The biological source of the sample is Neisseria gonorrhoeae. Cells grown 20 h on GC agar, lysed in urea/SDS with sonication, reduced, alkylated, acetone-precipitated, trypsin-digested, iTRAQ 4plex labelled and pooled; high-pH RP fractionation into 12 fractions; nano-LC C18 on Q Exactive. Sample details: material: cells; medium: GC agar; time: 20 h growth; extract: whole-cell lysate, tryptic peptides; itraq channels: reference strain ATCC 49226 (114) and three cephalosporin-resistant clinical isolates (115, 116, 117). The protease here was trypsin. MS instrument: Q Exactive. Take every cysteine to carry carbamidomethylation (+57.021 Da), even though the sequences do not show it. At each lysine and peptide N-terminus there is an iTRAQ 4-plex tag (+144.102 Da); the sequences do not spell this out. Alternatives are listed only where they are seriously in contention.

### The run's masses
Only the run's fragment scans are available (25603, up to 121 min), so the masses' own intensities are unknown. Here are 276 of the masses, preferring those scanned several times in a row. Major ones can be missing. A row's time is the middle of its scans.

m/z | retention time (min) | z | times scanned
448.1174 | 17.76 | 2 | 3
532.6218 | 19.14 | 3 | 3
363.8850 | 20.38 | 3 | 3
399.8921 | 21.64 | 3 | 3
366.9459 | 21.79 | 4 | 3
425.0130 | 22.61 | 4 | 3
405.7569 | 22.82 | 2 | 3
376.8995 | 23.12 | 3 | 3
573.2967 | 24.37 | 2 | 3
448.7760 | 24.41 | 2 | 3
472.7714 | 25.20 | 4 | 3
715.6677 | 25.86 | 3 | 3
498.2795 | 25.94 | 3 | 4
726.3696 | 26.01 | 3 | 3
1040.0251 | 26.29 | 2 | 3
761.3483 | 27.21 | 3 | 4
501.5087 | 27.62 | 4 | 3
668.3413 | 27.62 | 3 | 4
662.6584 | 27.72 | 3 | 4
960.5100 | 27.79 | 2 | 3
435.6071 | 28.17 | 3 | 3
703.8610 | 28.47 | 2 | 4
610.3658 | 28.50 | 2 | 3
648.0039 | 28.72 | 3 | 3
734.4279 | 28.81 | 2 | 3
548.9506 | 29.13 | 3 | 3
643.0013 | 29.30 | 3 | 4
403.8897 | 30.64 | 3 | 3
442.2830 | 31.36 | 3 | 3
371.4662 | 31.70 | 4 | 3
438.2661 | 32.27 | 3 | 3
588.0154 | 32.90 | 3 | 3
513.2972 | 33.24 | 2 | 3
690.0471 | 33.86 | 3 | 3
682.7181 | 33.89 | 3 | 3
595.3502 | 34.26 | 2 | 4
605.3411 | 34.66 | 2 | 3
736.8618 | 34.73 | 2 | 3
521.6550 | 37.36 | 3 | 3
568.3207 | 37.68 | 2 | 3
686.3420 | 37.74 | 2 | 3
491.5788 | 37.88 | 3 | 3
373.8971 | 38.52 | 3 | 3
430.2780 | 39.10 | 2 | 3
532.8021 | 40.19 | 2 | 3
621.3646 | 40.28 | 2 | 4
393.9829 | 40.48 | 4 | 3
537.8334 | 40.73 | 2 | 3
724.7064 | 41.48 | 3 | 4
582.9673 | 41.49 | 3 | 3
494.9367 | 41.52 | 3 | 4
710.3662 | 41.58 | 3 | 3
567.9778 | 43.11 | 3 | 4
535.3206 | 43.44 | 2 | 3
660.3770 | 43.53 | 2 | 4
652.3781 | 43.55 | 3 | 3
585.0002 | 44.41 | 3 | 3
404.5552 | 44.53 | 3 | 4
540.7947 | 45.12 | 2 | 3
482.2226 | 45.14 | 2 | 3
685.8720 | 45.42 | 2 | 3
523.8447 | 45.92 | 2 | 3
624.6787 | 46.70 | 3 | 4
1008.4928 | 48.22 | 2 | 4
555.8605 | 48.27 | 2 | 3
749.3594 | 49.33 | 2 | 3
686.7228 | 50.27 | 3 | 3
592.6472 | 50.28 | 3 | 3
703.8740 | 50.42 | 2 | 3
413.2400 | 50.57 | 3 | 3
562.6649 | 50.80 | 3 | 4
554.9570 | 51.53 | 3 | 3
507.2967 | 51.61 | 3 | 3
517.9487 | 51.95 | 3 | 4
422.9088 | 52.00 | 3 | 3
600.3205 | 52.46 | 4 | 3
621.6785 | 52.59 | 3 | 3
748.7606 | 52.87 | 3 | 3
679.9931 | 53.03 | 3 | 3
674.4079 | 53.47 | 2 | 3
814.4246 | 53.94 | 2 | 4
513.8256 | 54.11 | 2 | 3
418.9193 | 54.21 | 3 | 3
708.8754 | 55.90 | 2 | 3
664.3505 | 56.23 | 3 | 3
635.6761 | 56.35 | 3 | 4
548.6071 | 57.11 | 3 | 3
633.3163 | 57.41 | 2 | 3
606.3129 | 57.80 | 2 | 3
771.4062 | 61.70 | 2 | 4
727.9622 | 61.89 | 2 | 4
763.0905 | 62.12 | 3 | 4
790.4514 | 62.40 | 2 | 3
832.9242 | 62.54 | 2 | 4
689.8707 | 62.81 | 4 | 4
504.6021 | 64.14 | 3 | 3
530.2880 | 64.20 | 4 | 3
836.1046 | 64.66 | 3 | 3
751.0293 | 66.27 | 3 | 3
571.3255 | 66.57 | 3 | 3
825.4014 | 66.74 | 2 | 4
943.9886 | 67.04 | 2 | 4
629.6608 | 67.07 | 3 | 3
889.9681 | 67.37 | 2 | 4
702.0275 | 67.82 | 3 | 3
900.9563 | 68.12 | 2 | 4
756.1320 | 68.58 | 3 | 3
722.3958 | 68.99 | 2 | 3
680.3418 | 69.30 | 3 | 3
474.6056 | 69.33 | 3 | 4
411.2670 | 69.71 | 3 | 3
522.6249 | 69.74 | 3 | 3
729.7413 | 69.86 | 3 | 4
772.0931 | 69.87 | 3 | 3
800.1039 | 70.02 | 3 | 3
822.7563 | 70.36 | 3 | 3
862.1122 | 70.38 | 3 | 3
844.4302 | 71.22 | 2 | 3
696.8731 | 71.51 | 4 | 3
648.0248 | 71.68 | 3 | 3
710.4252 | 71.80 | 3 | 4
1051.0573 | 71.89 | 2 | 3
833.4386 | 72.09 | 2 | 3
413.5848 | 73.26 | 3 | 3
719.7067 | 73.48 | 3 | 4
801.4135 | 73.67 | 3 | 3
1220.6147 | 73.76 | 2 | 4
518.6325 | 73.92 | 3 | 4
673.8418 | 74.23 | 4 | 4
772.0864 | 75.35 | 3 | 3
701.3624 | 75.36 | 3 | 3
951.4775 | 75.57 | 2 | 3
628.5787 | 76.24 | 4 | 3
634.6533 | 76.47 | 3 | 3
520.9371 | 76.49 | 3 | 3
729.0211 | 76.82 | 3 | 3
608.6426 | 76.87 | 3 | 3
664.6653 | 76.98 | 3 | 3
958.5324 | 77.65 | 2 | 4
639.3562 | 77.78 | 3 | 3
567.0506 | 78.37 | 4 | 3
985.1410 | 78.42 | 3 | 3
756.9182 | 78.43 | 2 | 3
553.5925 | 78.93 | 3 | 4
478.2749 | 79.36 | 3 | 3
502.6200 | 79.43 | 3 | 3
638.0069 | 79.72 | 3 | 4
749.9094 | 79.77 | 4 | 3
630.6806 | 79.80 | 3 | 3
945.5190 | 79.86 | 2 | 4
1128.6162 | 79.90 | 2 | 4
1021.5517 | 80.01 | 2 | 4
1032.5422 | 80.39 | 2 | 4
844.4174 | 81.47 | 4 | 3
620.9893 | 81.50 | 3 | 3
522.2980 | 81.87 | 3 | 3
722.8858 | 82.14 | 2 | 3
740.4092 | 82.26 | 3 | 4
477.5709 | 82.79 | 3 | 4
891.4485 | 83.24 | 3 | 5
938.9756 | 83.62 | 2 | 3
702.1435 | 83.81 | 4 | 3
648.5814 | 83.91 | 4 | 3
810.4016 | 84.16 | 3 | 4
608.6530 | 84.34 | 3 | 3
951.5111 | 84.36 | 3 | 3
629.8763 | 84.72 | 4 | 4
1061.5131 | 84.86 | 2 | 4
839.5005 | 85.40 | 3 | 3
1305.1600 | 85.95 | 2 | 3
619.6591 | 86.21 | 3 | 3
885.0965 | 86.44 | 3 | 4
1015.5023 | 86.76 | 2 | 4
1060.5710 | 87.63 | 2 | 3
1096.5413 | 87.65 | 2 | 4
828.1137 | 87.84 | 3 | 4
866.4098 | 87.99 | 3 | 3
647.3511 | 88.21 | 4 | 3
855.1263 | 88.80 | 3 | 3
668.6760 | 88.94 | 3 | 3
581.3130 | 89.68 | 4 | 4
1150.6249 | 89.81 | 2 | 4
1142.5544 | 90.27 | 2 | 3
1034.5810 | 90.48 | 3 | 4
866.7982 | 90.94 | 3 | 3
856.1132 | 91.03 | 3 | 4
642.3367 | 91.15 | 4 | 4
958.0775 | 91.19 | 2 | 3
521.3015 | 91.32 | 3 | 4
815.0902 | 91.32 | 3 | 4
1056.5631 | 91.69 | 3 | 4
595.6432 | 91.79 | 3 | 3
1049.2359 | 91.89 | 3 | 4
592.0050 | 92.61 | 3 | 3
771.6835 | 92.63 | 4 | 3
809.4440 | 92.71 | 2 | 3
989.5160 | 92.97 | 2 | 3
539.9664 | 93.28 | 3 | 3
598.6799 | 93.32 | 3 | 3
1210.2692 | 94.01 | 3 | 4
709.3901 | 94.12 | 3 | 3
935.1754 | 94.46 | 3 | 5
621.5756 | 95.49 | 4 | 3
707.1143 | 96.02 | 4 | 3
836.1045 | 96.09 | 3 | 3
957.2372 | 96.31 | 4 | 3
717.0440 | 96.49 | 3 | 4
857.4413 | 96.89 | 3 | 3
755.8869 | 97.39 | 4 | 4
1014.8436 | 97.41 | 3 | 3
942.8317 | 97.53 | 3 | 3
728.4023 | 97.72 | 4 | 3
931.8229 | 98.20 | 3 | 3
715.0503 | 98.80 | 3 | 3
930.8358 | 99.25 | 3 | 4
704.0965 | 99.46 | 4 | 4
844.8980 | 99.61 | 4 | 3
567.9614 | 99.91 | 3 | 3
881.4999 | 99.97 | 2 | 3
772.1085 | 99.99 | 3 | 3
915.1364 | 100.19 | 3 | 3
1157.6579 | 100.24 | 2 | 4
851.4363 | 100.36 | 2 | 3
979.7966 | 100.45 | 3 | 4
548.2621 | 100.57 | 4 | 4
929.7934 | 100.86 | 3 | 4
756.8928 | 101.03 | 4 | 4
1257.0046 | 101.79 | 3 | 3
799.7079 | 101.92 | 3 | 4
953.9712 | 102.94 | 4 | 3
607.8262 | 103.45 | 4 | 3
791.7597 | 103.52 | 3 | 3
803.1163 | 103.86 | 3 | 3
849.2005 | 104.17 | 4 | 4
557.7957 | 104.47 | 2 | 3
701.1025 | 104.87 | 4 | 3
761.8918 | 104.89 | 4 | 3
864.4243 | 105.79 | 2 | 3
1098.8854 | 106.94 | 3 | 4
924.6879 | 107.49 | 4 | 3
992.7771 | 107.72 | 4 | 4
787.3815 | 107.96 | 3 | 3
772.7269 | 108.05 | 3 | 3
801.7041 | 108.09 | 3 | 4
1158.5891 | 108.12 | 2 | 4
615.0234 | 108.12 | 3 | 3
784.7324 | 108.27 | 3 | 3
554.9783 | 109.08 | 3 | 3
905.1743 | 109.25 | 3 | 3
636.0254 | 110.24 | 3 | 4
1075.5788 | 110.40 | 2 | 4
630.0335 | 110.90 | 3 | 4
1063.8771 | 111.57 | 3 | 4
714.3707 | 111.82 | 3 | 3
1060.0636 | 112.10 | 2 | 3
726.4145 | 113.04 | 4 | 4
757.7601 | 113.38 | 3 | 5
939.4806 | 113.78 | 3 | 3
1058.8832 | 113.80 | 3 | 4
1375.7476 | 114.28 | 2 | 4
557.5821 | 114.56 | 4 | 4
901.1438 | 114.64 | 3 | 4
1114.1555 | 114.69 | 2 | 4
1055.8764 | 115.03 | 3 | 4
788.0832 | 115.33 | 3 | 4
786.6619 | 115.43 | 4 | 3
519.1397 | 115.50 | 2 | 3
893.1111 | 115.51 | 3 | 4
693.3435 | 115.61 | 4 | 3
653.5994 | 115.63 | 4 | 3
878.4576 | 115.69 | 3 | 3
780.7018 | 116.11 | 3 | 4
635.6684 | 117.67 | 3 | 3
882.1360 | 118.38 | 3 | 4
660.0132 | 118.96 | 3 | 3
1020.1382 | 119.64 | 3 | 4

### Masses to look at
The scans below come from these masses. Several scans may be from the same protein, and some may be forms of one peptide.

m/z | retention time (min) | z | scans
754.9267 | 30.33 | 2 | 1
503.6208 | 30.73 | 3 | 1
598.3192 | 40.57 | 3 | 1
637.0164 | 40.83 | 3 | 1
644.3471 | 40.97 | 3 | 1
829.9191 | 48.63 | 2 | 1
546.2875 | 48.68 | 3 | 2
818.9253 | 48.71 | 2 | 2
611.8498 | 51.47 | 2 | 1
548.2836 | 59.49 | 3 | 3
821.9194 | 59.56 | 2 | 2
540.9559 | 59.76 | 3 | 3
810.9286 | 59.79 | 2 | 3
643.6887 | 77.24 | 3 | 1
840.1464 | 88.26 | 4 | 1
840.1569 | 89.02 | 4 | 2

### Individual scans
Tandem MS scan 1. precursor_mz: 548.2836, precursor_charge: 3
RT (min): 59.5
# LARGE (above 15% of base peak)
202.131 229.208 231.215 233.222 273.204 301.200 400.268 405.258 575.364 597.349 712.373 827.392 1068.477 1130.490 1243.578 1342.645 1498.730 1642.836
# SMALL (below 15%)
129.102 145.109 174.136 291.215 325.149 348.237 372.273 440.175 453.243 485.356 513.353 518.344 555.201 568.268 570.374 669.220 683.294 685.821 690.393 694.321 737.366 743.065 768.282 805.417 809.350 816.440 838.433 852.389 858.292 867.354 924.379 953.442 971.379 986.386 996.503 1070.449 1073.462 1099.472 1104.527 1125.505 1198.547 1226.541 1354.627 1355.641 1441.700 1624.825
Hits: no confident match

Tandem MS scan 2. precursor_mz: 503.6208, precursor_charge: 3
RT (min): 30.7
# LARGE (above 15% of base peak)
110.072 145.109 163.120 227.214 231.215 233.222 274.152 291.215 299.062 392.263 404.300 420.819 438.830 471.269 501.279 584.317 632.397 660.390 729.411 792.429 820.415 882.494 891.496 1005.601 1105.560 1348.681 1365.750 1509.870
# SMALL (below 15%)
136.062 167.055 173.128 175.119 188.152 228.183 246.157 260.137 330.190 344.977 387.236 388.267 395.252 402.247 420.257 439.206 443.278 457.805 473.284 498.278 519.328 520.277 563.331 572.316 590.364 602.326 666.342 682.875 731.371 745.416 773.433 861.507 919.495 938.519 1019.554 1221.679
Hits:
1. DKQCVADLK [99%]
Peaks accounted for: {"tag ion": 145.109, "b1+": 260.137, "y1+": 291.215, "y2+": 404.300, "y3+": 519.328, "y4+": 590.364, "a3+": 632.397, "b3+": 660.390, "a4+": 792.429, "b4+": 820.415, "a5+": 891.496, "b5+": 919.495, "b7+": 1105.560}

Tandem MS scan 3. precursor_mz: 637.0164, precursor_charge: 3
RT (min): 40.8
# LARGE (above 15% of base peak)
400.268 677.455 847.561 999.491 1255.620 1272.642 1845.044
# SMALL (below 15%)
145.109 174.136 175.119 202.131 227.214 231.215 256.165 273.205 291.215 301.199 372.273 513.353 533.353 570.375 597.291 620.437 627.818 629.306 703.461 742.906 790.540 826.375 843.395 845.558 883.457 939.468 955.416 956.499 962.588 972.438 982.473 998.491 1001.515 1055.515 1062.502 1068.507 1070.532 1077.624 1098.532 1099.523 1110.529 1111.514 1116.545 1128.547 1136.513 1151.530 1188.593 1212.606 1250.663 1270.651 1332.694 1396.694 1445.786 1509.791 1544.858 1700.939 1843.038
Hits:
1. GVVLGM(ox)DDDGIGGKK [99%]
Peaks accounted for: {"tag ion": 145.109, "a1+": 174.136, "b1+": 202.131, "a2+": 273.205, "y1+": 291.215, "b2+": 301.199, "a3+": 372.273, "b3+": 400.268, "b4+": 513.353, "b5+": 570.375, "y3+": 620.437, "y4+": 677.455, "y5+": 790.540, "y6+": 847.561, "y7+": 962.588, "b9-CH4SO+": 998.491, "b10-CH4SO+": 1055.515, "y8+": 1077.624, "y11-CH4SO+": 1332.694, "y11+": 1396.694, "y12-CH4SO+": 1445.786, "y12+": 1509.791, "y13-CH4SO+": 1544.858}

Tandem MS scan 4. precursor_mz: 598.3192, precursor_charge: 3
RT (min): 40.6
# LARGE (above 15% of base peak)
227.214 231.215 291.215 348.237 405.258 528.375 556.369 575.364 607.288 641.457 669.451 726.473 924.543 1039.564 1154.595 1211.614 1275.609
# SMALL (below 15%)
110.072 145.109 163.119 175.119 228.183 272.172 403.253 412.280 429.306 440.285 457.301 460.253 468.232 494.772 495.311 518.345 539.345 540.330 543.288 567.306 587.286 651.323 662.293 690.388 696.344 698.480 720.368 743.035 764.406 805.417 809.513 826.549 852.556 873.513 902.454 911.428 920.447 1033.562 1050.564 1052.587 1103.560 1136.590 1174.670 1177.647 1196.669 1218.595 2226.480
Hits:
1. RGVVLGM(ox)DDDGIGGK [99%]
Peaks accounted for: {"tag ion": 145.109, "y1+": 291.215, "y2+": 348.237, "y3+": 405.258, "a3+": 429.306, "b3+": 457.301, "b8++": 494.772, "y4+": 518.345, "a4+": 528.375, "b4-NH3+": 539.345, "b9-H2O++": 543.288, "b4+": 556.369, "y5+": 575.364, "a5+": 641.457, "b5+": 669.451, "y6+": 690.388, "a6+": 698.480, "b6+": 726.473, "y7+": 805.417, "b7-CH4SO+": 809.513, "b7+": 873.513, "y8+": 920.447, "b8-CH4SO+": 924.543, "b9-CH4SO+": 1039.564, "b9+": 1103.560, "b10-CH4SO+": 1154.595, "b11-CH4SO+": 1211.614, "b10+": 1218.595, "b11+": 1275.609}
Further peaks fit a co-eluting peptide: GEHVEQTTLSNFQR (3+, m/z 597.30): y1+ 175.119, b3+ 468.232, y5+ 651.323, b5+ 696.344, y6+ 764.406

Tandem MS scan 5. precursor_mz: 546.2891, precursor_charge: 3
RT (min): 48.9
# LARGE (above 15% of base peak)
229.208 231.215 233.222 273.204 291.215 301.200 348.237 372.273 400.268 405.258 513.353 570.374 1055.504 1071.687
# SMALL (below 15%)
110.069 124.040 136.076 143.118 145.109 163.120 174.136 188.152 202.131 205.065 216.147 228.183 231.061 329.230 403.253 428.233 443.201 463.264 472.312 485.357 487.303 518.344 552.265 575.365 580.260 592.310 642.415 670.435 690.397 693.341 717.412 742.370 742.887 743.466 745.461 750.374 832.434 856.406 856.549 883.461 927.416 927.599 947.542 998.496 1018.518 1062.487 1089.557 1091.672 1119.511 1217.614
Compared with scan 4, this peptide measures about 156.09 Da lighter. Shared peaks include that scan's y1+, y2+, y3+, y4+, y5+ and y6+. Shifted by that mass: that scan's b4+ to 400.268 (b3+ here), b5+ to 513.353 (b4+ here), b6+ to 570.374 (b5+ here), b7+ to 717.412 (b6+ here), b10+ to 1062.487 (b9+ here).
Hits:
1. GVVLGM(ox)DDDGIGGK [99%]
Peaks accounted for: {"tag ion": 145.109, "a1+": 174.136, "b1+": 202.131, "int GM(ox)": 205.065, "int DD": 231.061, "a2+": 273.204, "y1+": 291.215, "b2+": 301.200, "y2+": 348.237, "a3+": 372.273, "b3+": 400.268, "y3+": 405.258, "a4+": 485.357, "b4+": 513.353, "y4+": 518.344, "b5+": 570.374, "y5+": 575.365, "y6+": 690.397, "b6+": 717.412, "b7+": 832.434, "b8-CH4SO+": 883.461, "b9-CH4SO+": 998.496, "b9+": 1062.487, "b10+": 1119.511}

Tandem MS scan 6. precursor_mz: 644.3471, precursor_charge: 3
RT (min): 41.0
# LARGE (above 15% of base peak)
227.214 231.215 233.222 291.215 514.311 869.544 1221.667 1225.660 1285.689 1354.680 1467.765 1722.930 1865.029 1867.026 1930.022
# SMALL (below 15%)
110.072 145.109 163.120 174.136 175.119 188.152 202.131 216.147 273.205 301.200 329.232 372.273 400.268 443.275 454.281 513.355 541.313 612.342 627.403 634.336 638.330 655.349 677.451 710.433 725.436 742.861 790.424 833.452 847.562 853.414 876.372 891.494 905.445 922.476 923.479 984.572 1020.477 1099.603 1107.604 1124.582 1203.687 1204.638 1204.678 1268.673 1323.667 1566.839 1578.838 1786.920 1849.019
Hits:
1. GVVLGM(ox)DDDGIGGKK and a sodium ion in place of a proton (+21.982 Da), position not fixed by the fragments [40%]
2. something else [60%]
Peaks accounted for: {"tag ion": 145.109, "a1+": 174.136, "b1+": 202.131, "a2+": 273.205, "y1+": 291.215, "b2+": 301.200, "a3+": 372.273, "b3+": 400.268, "b4+": 513.355, "y4+": 677.451, "y6+": 847.562, "y7+": 984.572, "b9-CH4SO+": 1020.477, "y8+": 1099.603, "y11-CH4SO+": 1354.680, "y12-CH4SO+": 1467.765, "y13-CH4SO+": 1566.839}

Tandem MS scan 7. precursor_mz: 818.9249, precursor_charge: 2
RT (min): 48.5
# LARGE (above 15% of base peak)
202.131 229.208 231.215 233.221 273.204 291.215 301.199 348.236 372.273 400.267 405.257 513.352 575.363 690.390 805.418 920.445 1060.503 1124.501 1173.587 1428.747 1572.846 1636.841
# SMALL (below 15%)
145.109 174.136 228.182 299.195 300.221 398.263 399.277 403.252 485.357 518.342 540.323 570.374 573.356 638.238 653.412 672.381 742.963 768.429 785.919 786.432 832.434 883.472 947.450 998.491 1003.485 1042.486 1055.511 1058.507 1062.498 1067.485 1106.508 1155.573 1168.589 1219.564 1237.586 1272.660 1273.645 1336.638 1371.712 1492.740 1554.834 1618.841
Same neutral mass as scan 5, at another charge and at about the same time. The peaks in common include that scan's b7+, b9+, y1+, y2+, y3+, y4+, y5+ and y6+.
Hits:
1. GVVLGM(ox)DDDGIGGK [99%]
Peaks accounted for: {"tag ion": 145.109, "a1+": 174.136, "b1+": 202.131, "a2+": 273.204, "y1+": 291.215, "b2+": 301.199, "y2+": 348.236, "a3+": 372.273, "b3+": 400.267, "y3+": 405.257, "a4+": 485.357, "b4+": 513.352, "y4+": 518.342, "b5+": 570.374, "y5+": 575.363, "b6-CH4SO+": 653.412, "y6-H2O+": 672.381, "y6+": 690.390, "y7+": 805.418, "b7+": 832.434, "y8+": 920.445, "b9-CH4SO+": 998.491, "y9-CH4SO+": 1003.485, "b10-CH4SO+": 1055.511, "y10-CH4SO+": 1060.503, "b9+": 1062.498, "y9+": 1067.485, "y10+": 1124.501, "b11-CH4SO+": 1168.589, "y11-CH4SO+": 1173.587, "y11-H2O+": 1219.564, "y11+": 1237.586, "y12-CH4SO+": 1272.660, "prec+": 1636.841}

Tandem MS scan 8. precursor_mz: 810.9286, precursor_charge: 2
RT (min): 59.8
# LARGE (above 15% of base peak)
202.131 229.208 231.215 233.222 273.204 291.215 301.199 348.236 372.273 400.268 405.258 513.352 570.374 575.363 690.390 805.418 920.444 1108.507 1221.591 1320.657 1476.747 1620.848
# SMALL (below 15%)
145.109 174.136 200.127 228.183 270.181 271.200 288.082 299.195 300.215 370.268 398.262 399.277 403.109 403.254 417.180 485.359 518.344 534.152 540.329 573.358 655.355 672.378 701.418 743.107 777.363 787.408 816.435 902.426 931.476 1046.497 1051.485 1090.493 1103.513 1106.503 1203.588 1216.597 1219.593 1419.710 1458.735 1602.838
Against scan 7, this peptide measures about 15.99 Da lighter. Recurring here: that scan's y1+, y2+, y3+, y4+, y5+, y6+, y7+ and y8+. Moved by the same mass: scan 7's b7+ to 816.435, b9+ to 1046.497, y9+ to 1051.485, y10+ to 1108.507, y11+ to 1221.591.
Hits:
1. GVVLGMDDDGIGGK [99%]
Peaks accounted for: {"tag ion": 145.109, "a1+": 174.136, "b1+": 202.131, "int VLG": 270.181, "a2+": 273.204, "int DDG": 288.082, "y1+": 291.215, "b2+": 301.199, "y2+": 348.236, "a3+": 372.273, "b3+": 400.268, "int DDDG": 403.109, "y3+": 405.258, "int LGMD": 417.180, "a4+": 485.359, "b4+": 513.352, "y4+": 518.344, "b5+": 570.374, "y5+": 575.363, "y6-H2O+": 672.378, "y6+": 690.390, "b6+": 701.418, "y7-H2O+": 787.408, "y7+": 805.418, "b7+": 816.435, "y8-H2O+": 902.426, "y8+": 920.444, "b8+": 931.476, "b9+": 1046.497, "y9+": 1051.485, "y10-H2O+": 1090.493, "b10+": 1103.513, "y10+": 1108.507, "y11-H2O+": 1203.588, "b11+": 1216.597, "y11+": 1221.591, "y12+": 1320.657, "prec+": 1620.848}

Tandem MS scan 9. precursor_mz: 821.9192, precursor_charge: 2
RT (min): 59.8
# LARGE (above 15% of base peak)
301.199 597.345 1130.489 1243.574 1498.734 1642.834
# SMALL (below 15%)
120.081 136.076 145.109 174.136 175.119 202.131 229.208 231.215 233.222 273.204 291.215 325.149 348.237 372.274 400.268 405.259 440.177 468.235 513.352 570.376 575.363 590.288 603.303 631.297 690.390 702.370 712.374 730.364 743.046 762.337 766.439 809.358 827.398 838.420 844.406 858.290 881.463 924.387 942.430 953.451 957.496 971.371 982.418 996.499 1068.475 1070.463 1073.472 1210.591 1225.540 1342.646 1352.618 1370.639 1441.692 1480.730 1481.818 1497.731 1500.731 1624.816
Against scan 8, the neutral mass is about 21.98 Da heavier. Shared peaks include scan 8's b3+, b4+, b5+, y1+, y2+, y3+, y5+ and y6+. Moved by the same mass: scan 8's b7+ to 838.420, b8+ to 953.451, b9+ to 1068.475, y8+ to 942.430, y9+ to 1073.472.
Hits:
1. GVVLGMDDDGIGGK with a sodium ion in place of a proton (+21.982 Da) (unlocalised) [90%]
Peaks accounted for: {"tag ion": 145.109, "a1+": 174.136, "b1+": 202.131, "a2+": 273.204, "y1+": 291.215, "b2+": 301.199, "y2+": 348.237, "a3+": 372.274, "b3+": 400.268, "y3+": 405.259, "b4+": 513.352, "b5+": 570.376, "y5+": 575.363, "y6+": 690.390, "b7+": 838.420, "y8+": 942.430, "b8+": 953.451, "b9+": 1068.475, "y9+": 1073.472, "y10+": 1130.489, "y11+": 1243.574, "y12+": 1342.646, "b13+": 1352.618, "y13+": 1441.692, "prec+": 1642.834}

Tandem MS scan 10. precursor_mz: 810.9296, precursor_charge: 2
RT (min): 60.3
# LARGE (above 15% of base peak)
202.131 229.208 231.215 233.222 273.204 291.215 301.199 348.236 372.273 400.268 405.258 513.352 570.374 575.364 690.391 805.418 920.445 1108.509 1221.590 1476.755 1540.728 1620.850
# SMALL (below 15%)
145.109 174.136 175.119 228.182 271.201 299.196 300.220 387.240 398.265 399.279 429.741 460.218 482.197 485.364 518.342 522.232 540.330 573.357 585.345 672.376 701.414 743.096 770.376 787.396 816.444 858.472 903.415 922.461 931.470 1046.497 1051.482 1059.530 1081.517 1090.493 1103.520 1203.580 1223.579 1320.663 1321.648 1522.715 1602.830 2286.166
Same precursor as scan 8. Recurring here: that scan's y5+, y6+, y7+, y8+, y9+, y10+, y11+ and y12+.
Hits:
1. GVVLGMDDDGIGGK [99%]
Peaks accounted for: {"tag ion": 145.109, "a1+": 174.136, "b1+": 202.131, "a2+": 273.204, "y1+": 291.215, "b2+": 301.199, "y2+": 348.236, "a3+": 372.273, "b3+": 400.268, "y3+": 405.258, "b4+": 513.352, "y4+": 518.342, "b5+": 570.374, "y5+": 575.364, "y6-H2O+": 672.376, "y6+": 690.391, "b6+": 701.414, "y7+": 805.418, "b7+": 816.444, "y8-NH3+": 903.415, "y8+": 920.445, "b8+": 931.470, "b9+": 1046.497, "y9+": 1051.482, "y10-H2O+": 1090.493, "b10+": 1103.520, "y10+": 1108.509, "y11-H2O+": 1203.580, "y11+": 1221.590, "y12+": 1320.663, "prec+": 1620.850}

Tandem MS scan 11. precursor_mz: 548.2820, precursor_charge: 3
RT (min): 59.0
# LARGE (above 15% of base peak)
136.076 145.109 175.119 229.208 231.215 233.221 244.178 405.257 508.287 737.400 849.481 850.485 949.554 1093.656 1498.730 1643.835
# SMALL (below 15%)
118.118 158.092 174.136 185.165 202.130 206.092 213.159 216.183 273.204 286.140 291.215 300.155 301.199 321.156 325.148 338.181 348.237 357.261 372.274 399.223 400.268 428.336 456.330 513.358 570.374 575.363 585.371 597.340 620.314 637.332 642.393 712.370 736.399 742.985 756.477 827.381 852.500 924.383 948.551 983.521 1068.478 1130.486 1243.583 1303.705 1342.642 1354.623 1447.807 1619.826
Hits:
1. GVVLGMDDDGIGGK and a sodium ion in place of a proton (+21.982 Da), position not fixed by the fragments [40%]
2. something else [60%]
Peaks accounted for: {"tag ion": 145.109, "a1+": 174.136, "b1+": 202.130, "a2+": 273.204, "y1+": 291.215, "b2+": 301.199, "y2+": 348.237, "a3+": 372.274, "b3+": 400.268, "y3+": 405.257, "b5+": 570.374, "y5+": 575.363, "b9+": 1068.478, "y10+": 1130.486, "y11+": 1243.583, "y12+": 1342.642}

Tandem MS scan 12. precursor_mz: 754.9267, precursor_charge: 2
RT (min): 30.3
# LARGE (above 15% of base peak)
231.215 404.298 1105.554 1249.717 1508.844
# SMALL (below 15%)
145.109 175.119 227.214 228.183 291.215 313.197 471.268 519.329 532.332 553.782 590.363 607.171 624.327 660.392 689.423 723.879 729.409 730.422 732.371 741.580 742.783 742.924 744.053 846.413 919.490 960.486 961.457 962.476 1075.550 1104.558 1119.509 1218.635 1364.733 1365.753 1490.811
The same neutral mass as scan 2, in a different charge state and at about the same time. The peaks in common include scan 2's b3+, b5+, b7+, y1+, y2+, y3+ and y4+.
Hits:
1. DKQCVADLK [99%]
Peaks accounted for: {"tag ion": 145.109, "y1+": 291.215, "y2+": 404.298, "y3+": 519.329, "b2+": 532.332, "y4+": 590.363, "b3+": 660.392, "b5+": 919.490, "y7-NH3+": 960.486, "b7+": 1105.554, "b8+": 1218.635, "y8+": 1249.717, "prec+": 1508.844}

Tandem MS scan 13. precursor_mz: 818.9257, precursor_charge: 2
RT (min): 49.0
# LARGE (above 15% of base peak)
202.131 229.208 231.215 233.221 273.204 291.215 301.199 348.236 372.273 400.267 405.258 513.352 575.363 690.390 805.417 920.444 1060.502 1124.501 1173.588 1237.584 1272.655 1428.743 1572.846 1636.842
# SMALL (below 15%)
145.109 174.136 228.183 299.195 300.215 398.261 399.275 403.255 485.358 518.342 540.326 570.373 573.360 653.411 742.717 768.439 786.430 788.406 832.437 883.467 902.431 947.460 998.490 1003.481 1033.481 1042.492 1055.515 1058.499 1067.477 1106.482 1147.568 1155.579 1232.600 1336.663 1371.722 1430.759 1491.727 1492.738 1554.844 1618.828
Same precursor as scan 7. The peaks in common include scan 7's y4+, y5+, y6+, y7+, y8+, y9+, y10+ and y11+.
Hits:
1. GVVLGM(ox)DDDGIGGK [99%]
Peaks accounted for: {"tag ion": 145.109, "a1+": 174.136, "b1+": 202.131, "a2+": 273.204, "y1+": 291.215, "b2+": 301.199, "y2+": 348.236, "a3+": 372.273, "b3+": 400.267, "y3+": 405.258, "a4+": 485.358, "b4+": 513.352, "y4+": 518.342, "b5+": 570.373, "y5+": 575.363, "b6-CH4SO+": 653.411, "y6+": 690.390, "b7-CH4SO+": 768.439, "y7+": 805.417, "b7+": 832.437, "b8-CH4SO+": 883.467, "y8-H2O+": 902.431, "y8+": 920.444, "b8+": 947.460, "b9-CH4SO+": 998.490, "y9-CH4SO+": 1003.481, "b10-CH4SO+": 1055.515, "y10-CH4SO+": 1060.502, "y9+": 1067.477, "y10-H2O+": 1106.482, "y10+": 1124.501, "y11-CH4SO+": 1173.588, "b11+": 1232.600, "y11+": 1237.584, "y12-CH4SO+": 1272.655, "y12+": 1336.663, "y13-CH4SO+": 1371.722, "prec+": 1636.842}

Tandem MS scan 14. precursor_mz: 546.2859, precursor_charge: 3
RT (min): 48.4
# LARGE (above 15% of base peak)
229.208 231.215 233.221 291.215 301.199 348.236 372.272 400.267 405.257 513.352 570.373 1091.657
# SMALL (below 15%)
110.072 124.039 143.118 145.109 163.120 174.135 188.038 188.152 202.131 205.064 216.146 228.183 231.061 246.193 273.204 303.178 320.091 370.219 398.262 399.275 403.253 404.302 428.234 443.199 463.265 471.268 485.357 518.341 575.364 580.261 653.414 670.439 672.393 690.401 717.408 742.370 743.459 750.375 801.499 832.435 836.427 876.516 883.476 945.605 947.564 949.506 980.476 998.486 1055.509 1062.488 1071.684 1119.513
The same neutral mass as scan 7, in a different charge state and at about the same time. The peaks in common include scan 7's b5+, b7+, b9+, y1+, y2+, y3+, y4+ and y5+.
Hits:
1. GVVLGM(ox)DDDGIGGK [99%]
Peaks accounted for: {"tag ion": 145.109, "a1+": 174.135, "b1+": 202.131, "int GM(ox)": 205.064, "int DD": 231.061, "a2+": 273.204, "y1+": 291.215, "b2+": 301.199, "int GM(ox)D": 320.091, "y2+": 348.236, "a3+": 372.272, "b3+": 400.267, "y3+": 405.257, "a4+": 485.357, "b4+": 513.352, "y4+": 518.341, "b5+": 570.373, "y5+": 575.364, "b6-CH4SO+": 653.414, "b6+": 717.408, "b7+": 832.435, "b9-CH4SO+": 998.486, "b10-CH4SO+": 1055.509, "b9+": 1062.488, "b10+": 1119.513}

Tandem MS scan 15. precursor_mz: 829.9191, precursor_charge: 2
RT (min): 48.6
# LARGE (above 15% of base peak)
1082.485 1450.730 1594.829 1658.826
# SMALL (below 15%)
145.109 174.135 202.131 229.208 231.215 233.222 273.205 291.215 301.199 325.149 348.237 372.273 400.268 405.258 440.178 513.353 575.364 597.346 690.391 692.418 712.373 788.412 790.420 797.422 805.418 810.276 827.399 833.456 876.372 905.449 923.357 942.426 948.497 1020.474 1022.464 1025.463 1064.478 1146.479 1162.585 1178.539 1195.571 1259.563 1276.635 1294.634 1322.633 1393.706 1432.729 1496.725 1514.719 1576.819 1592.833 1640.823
Relative to scan 9, this peptide measures about 16.00 Da heavier. Recurring here: scan 9's b2+, b3+, b4+, y1+, y2+, y3+, y5+ and y8+. Moved by the same mass: scan 9's y10+ to 1146.479, y11+ to 1259.563.
Hits:
1. GVVLGM(ox)DDDGIGGK with a sodium ion in place of a proton (+21.982 Da); the site is not settled [90%]
Peaks accounted for: {"tag ion": 145.109, "a1+": 174.135, "b1+": 202.131, "a2+": 273.205, "y1+": 291.215, "b2+": 301.199, "y2+": 348.237, "a3+": 372.273, "b3+": 400.268, "y3+": 405.258, "b4+": 513.353, "y5+": 575.364, "y6+": 712.373, "y7+": 827.399, "y8+": 942.426, "b9-CH4SO+": 1020.474, "y9-CH4SO+": 1025.463, "y10-CH4SO+": 1082.485, "y10+": 1146.479, "y11-CH4SO+": 1195.571, "y11+": 1259.563, "y12-CH4SO+": 1294.634, "y13-CH4SO+": 1393.706, "prec+": 1658.826}

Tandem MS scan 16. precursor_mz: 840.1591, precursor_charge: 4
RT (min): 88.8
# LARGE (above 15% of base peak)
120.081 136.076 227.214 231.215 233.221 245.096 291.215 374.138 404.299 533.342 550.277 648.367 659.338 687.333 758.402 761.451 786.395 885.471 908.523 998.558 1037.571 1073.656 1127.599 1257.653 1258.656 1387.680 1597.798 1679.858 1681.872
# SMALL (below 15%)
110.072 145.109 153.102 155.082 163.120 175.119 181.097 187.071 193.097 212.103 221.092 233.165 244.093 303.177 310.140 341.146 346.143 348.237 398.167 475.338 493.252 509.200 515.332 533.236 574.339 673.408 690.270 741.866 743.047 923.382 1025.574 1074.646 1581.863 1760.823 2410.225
Hits:
1. GQYGHVVIEMEPM(ox)EPGGEGYEFIDEIK [85%]
2. something else [15%]
Peaks accounted for: {"imm. H": 110.072, "imm. F": 120.081, "imm. Y": 136.076, "tag ion": 145.109, "int PG": 155.082, "int GE": 187.071, "int YG-CO": 193.097, "int PGG": 212.103, "int YG": 221.092, "int GGE": 244.093, "int PM(ox)": 245.096, "y1+": 291.215, "int EPGG": 341.146, "int EPM(ox)": 374.138, "int PGGEG": 398.167, "y2+": 404.299, "b3+": 493.252, "y3-H2O+": 515.332, "y3+": 533.342, "b4+": 550.277, "y4+": 648.367, "a5+": 659.338, "b5+": 687.333, "y12-H2O++": 741.866, "y5+": 761.451, "b6+": 786.395, "b7+": 885.471, "y6+": 908.523, "b8+": 998.558, "y7+": 1037.571, "b9+": 1127.599, "y9+": 1257.653, "b10+": 1258.656, "b11+": 1387.680, "y13+": 1597.798, "b14+": 1760.823}

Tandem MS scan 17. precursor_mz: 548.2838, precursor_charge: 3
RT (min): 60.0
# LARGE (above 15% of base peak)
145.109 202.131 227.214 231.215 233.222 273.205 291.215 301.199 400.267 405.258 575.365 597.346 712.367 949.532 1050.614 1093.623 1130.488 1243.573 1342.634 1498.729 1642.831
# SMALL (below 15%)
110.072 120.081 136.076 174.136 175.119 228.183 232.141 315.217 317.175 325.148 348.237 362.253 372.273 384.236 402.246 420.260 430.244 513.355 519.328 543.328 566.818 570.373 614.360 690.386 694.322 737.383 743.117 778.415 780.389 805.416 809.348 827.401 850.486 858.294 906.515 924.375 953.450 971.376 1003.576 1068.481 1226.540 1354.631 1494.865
The same neutral mass as scan 9, in a different charge state and at about the same time. A modification may sit on another residue here, which would move the fragments between the two sites. The peaks in common include scan 9's b9+, y1+, y2+, y3+, y5+, y10+, y11+ and y12+.
Hits:
1. GVVLGMDDDGIGGK plus a sodium ion in place of a proton (+21.982 Da), site not determined [90%]
Peaks accounted for: {"tag ion": 145.109, "a1+": 174.136, "b1+": 202.131, "a2+": 273.205, "y1+": 291.215, "b2+": 301.199, "y2+": 348.237, "a3+": 372.273, "b3+": 400.267, "y3+": 405.258, "b4+": 513.355, "b5+": 570.373, "y5+": 575.365, "y6+": 712.367, "y7+": 827.401, "b9+": 1068.481, "y10+": 1130.488, "y11-NH3+": 1226.540, "y11+": 1243.573, "y12+": 1342.634, "prec+": 1642.831}

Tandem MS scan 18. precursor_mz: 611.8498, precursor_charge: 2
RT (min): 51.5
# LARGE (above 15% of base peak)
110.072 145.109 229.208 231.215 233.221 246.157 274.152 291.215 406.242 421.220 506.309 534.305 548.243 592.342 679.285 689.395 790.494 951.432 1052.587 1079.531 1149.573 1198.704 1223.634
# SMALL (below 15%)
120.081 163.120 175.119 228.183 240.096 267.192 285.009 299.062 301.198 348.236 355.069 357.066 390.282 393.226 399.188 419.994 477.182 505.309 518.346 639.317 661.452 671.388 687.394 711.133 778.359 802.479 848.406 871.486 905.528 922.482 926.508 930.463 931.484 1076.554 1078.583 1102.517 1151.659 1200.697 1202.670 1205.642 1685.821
Hits:
1. EFIPSVDK [99%]
Peaks accounted for: {"imm. F": 120.081, "tag ion": 145.109, "a1+": 246.157, "b1+": 274.152, "y1+": 291.215, "a2+": 393.226, "int PSVD": 399.188, "y2+": 406.242, "b2+": 421.220, "y3+": 505.309, "a3+": 506.309, "b3+": 534.305, "y4+": 592.342, "y5-H2O+": 671.388, "y5+": 689.395, "y6+": 802.479}
Further peaks fit a co-eluting peptide: SSGGDMVFDETLKR (3+, m/z 610.65): y1+ 175.119, b5+ 548.243, y4+ 661.452, b6+ 679.285, y5+ 790.494, y7+ 1052.587, y8+ 1151.659

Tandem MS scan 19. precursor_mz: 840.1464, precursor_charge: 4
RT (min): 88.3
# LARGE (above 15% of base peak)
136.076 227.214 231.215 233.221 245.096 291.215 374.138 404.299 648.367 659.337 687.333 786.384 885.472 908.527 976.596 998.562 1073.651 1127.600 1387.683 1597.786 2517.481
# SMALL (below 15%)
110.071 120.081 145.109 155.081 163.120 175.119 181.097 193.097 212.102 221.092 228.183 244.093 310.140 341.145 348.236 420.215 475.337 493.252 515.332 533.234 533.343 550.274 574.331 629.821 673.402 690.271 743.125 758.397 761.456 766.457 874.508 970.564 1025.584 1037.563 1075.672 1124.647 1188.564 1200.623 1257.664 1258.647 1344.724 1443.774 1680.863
Same precursor as scan 16. Recurring here: that scan's y2+, y3+, y4+, y5+, y6+, y7+, y9+ and y13+.
Hits:
1. GQYGHVVIEMEPM(ox)EPGGEGYEFIDEIK [90%]
Peaks accounted for: {"imm. H": 110.071, "imm. F": 120.081, "imm. Y": 136.076, "tag ion": 145.109, "int PG": 155.081, "int YG-CO": 193.097, "int PGG": 212.102, "int YG": 221.092, "int GGE": 244.093, "int PM(ox)": 245.096, "y1+": 291.215, "int EPGG": 341.145, "int EPM(ox)": 374.138, "y2+": 404.299, "b3+": 493.252, "y3-H2O+": 515.332, "y3+": 533.343, "b4+": 550.274, "b10++": 629.821, "y4+": 648.367, "a5+": 659.337, "b5+": 687.333, "y5+": 761.456, "b7+": 885.472, "y6+": 908.527, "a8+": 970.564, "b8+": 998.562, "y7+": 1037.563, "b9+": 1127.600, "y8+": 1200.623, "y9+": 1257.664, "b10+": 1258.647, "b11+": 1387.683, "y13+": 1597.786}

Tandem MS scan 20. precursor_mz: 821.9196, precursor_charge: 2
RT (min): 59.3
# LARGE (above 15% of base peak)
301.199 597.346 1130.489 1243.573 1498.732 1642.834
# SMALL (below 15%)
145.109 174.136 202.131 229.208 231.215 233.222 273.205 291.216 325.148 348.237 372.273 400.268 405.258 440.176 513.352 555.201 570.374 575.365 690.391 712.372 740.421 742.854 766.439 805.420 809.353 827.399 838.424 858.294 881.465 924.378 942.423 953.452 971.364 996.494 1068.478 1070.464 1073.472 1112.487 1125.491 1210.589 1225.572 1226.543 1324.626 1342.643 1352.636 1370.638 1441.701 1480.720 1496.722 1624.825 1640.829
The same precursor as scan 9. The peaks in common include scan 9's y5+, y6+, y8+, y9+, y10+, y11+, y12+ and y13+.
Hits:
1. GVVLGMDDDGIGGK + a sodium ion in place of a proton (+21.982 Da) (site open) [90%]
Peaks accounted for: {"tag ion": 145.109, "a1+": 174.136, "b1+": 202.131, "a2+": 273.205, "y1+": 291.216, "b2+": 301.199, "y2+": 348.237, "a3+": 372.273, "b3+": 400.268, "y3+": 405.258, "b4+": 513.352, "b5+": 570.374, "y5+": 575.365, "y6+": 690.391, "y7+": 805.420, "b7+": 838.424, "y8+": 942.423, "b8+": 953.452, "b9+": 1068.478, "y9+": 1073.472, "y10-H2O+": 1112.487, "b10+": 1125.491, "y10+": 1130.489, "y11-H2O+": 1225.572, "y11-NH3+": 1226.543, "y11+": 1243.573, "y12-H2O+": 1324.626, "y12+": 1342.643, "b13+": 1352.636, "y13+": 1441.701, "prec+": 1642.834}

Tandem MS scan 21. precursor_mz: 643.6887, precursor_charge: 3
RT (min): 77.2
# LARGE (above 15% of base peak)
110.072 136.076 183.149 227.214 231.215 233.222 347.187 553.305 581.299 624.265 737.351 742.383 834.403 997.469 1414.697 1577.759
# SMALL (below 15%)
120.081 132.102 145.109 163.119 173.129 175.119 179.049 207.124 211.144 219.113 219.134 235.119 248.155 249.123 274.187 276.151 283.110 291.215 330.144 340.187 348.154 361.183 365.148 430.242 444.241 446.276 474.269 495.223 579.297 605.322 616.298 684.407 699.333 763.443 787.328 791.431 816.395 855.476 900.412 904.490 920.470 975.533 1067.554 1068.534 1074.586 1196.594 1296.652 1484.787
Hits:
1. DTLPNGIVAGYPVVDVR [99%]
Peaks accounted for: {"imm. Y": 136.076, "tag ion": 145.109, "y1+": 175.119, "y2+": 274.187, "b2+": 361.183, "y8-NH3++": 444.241, "a3+": 446.276, "b3+": 474.269, "b4-H2O+": 553.305, "y6+": 684.407, "b6+": 742.383, "b7+": 855.476, "y8+": 904.490, "y9+": 975.533, "y10+": 1074.586}

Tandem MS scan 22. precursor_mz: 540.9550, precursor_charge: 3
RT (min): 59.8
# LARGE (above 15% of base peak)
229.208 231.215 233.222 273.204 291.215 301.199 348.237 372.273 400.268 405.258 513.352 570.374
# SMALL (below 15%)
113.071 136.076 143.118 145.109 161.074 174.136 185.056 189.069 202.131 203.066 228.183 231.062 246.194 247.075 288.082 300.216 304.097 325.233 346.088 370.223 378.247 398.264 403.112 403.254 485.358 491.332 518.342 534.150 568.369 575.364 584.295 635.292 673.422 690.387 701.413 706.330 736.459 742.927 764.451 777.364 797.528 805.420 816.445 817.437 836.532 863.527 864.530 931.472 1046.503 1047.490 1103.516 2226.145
The same neutral mass as scan 8, in a different charge state and at about the same time. Recurring here: scan 8's b10+, y1+, y2+, y3+, y4+, y5+, y6+ and y7+.
Hits:
1. GVVLGMDDDGIGGK [99%]
Peaks accounted for: {"tag ion": 145.109, "int GM-CO": 161.074, "a1+": 174.136, "int GM": 189.069, "b1+": 202.131, "int DD-CO": 203.066, "int DD": 231.062, "int MD": 247.075, "a2+": 273.204, "int DDG": 288.082, "y1+": 291.215, "b2+": 301.199, "int GMD": 304.097, "int DDD": 346.088, "y2+": 348.237, "a3+": 372.273, "b3+": 400.268, "int DDDG": 403.112, "y3+": 405.258, "a4+": 485.358, "b4+": 513.352, "y4+": 518.342, "b5+": 570.374, "y5+": 575.364, "a6+": 673.422, "y6+": 690.387, "b6+": 701.413, "y7+": 805.420, "b7+": 816.445, "b8+": 931.472, "b9+": 1046.503, "b10+": 1103.516}

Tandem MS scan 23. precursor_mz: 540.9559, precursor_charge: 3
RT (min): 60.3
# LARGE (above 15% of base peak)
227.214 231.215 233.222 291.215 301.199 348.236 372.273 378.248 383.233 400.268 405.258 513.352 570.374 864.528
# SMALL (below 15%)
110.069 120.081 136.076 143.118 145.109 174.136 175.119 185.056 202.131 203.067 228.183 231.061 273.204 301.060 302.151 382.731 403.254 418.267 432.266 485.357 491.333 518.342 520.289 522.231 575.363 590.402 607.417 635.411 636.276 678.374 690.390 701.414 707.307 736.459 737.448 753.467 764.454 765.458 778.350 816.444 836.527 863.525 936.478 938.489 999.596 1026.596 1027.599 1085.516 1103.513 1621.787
Same neutral mass as scan 10, in a different charge state and at about the same time. Shared peaks include scan 10's b7+, b10+, y1+, y2+, y3+, y4+, y5+ and y6+.
Hits:
1. GVVLGMDDDGIGGK [99%]
Peaks accounted for: {"tag ion": 145.109, "a1+": 174.136, "b1+": 202.131, "int DD-CO": 203.067, "int DD": 231.061, "a2+": 273.204, "y1+": 291.215, "b2+": 301.199, "int LGM": 302.151, "y2+": 348.236, "a3+": 372.273, "b3+": 400.268, "y3+": 405.258, "a4+": 485.357, "b4+": 513.352, "y4+": 518.342, "b5+": 570.374, "y5+": 575.363, "y6+": 690.390, "b6+": 701.414, "b7+": 816.444, "b10+": 1103.513}

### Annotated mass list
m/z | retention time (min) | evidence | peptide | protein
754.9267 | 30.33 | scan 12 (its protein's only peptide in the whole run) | DKQCVADLK | Membrane protein (A0A1D3EQB8) (rests on one peptide)
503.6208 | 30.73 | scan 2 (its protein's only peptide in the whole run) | DKQCVADLK | Membrane protein (A0A1D3EQB8) (rests on one peptide)
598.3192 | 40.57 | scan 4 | RGVVLGM(ox)DDDGIGGK | fusA
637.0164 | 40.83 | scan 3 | GVVLGM(ox)DDDGIGGKK | fusA
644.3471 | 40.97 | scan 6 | GVVLGM(ox)DDDGIGGKK with a sodium ion in place of a proton (+21.982 Da) (unlocalised) (only a guess) | fusA, if the peptide is right
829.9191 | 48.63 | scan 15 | GVVLGM(ox)DDDGIGGK with a sodium ion in place of a proton (+21.982 Da) (unlocalised) | fusA
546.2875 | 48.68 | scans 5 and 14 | GVVLGM(ox)DDDGIGGK | fusA
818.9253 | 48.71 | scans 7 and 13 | GVVLGM(ox)DDDGIGGK | fusA
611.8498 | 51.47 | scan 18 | EFIPSVDK | fusA
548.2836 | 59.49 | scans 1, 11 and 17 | GVVLGMDDDGIGGK, carrying a sodium ion in place of a proton (+21.982 Da) at an undetermined site | fusA
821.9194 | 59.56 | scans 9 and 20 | GVVLGMDDDGIGGK with a sodium ion in place of a proton (+21.982 Da) (unlocalised) | fusA
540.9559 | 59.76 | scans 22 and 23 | GVVLGMDDDGIGGK | fusA
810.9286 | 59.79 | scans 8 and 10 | GVVLGMDDDGIGGK | fusA
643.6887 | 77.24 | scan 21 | DTLPNGIVAGYPVVDVR | fusA
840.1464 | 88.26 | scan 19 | GQYGHVVIEMEPM(ox)EPGGEGYEFIDEIK | fusA
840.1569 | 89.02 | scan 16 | GQYGHVVIEMEPM(ox)EPGGEGYEFIDEIK | fusA

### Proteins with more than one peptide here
- Scans 3, 4, 5, 7, 8, 9, 10, 13, 14, 15, 16, 17, 18, 19, 20, 21, 22 and 23: 6 peptides of Elongation factor G (fusA, Q5F5S3). These scans cover residues 511-537, 544-551, 555-571 and 635-650 of its 701 residues. Scans 6 and 11 may belong here too.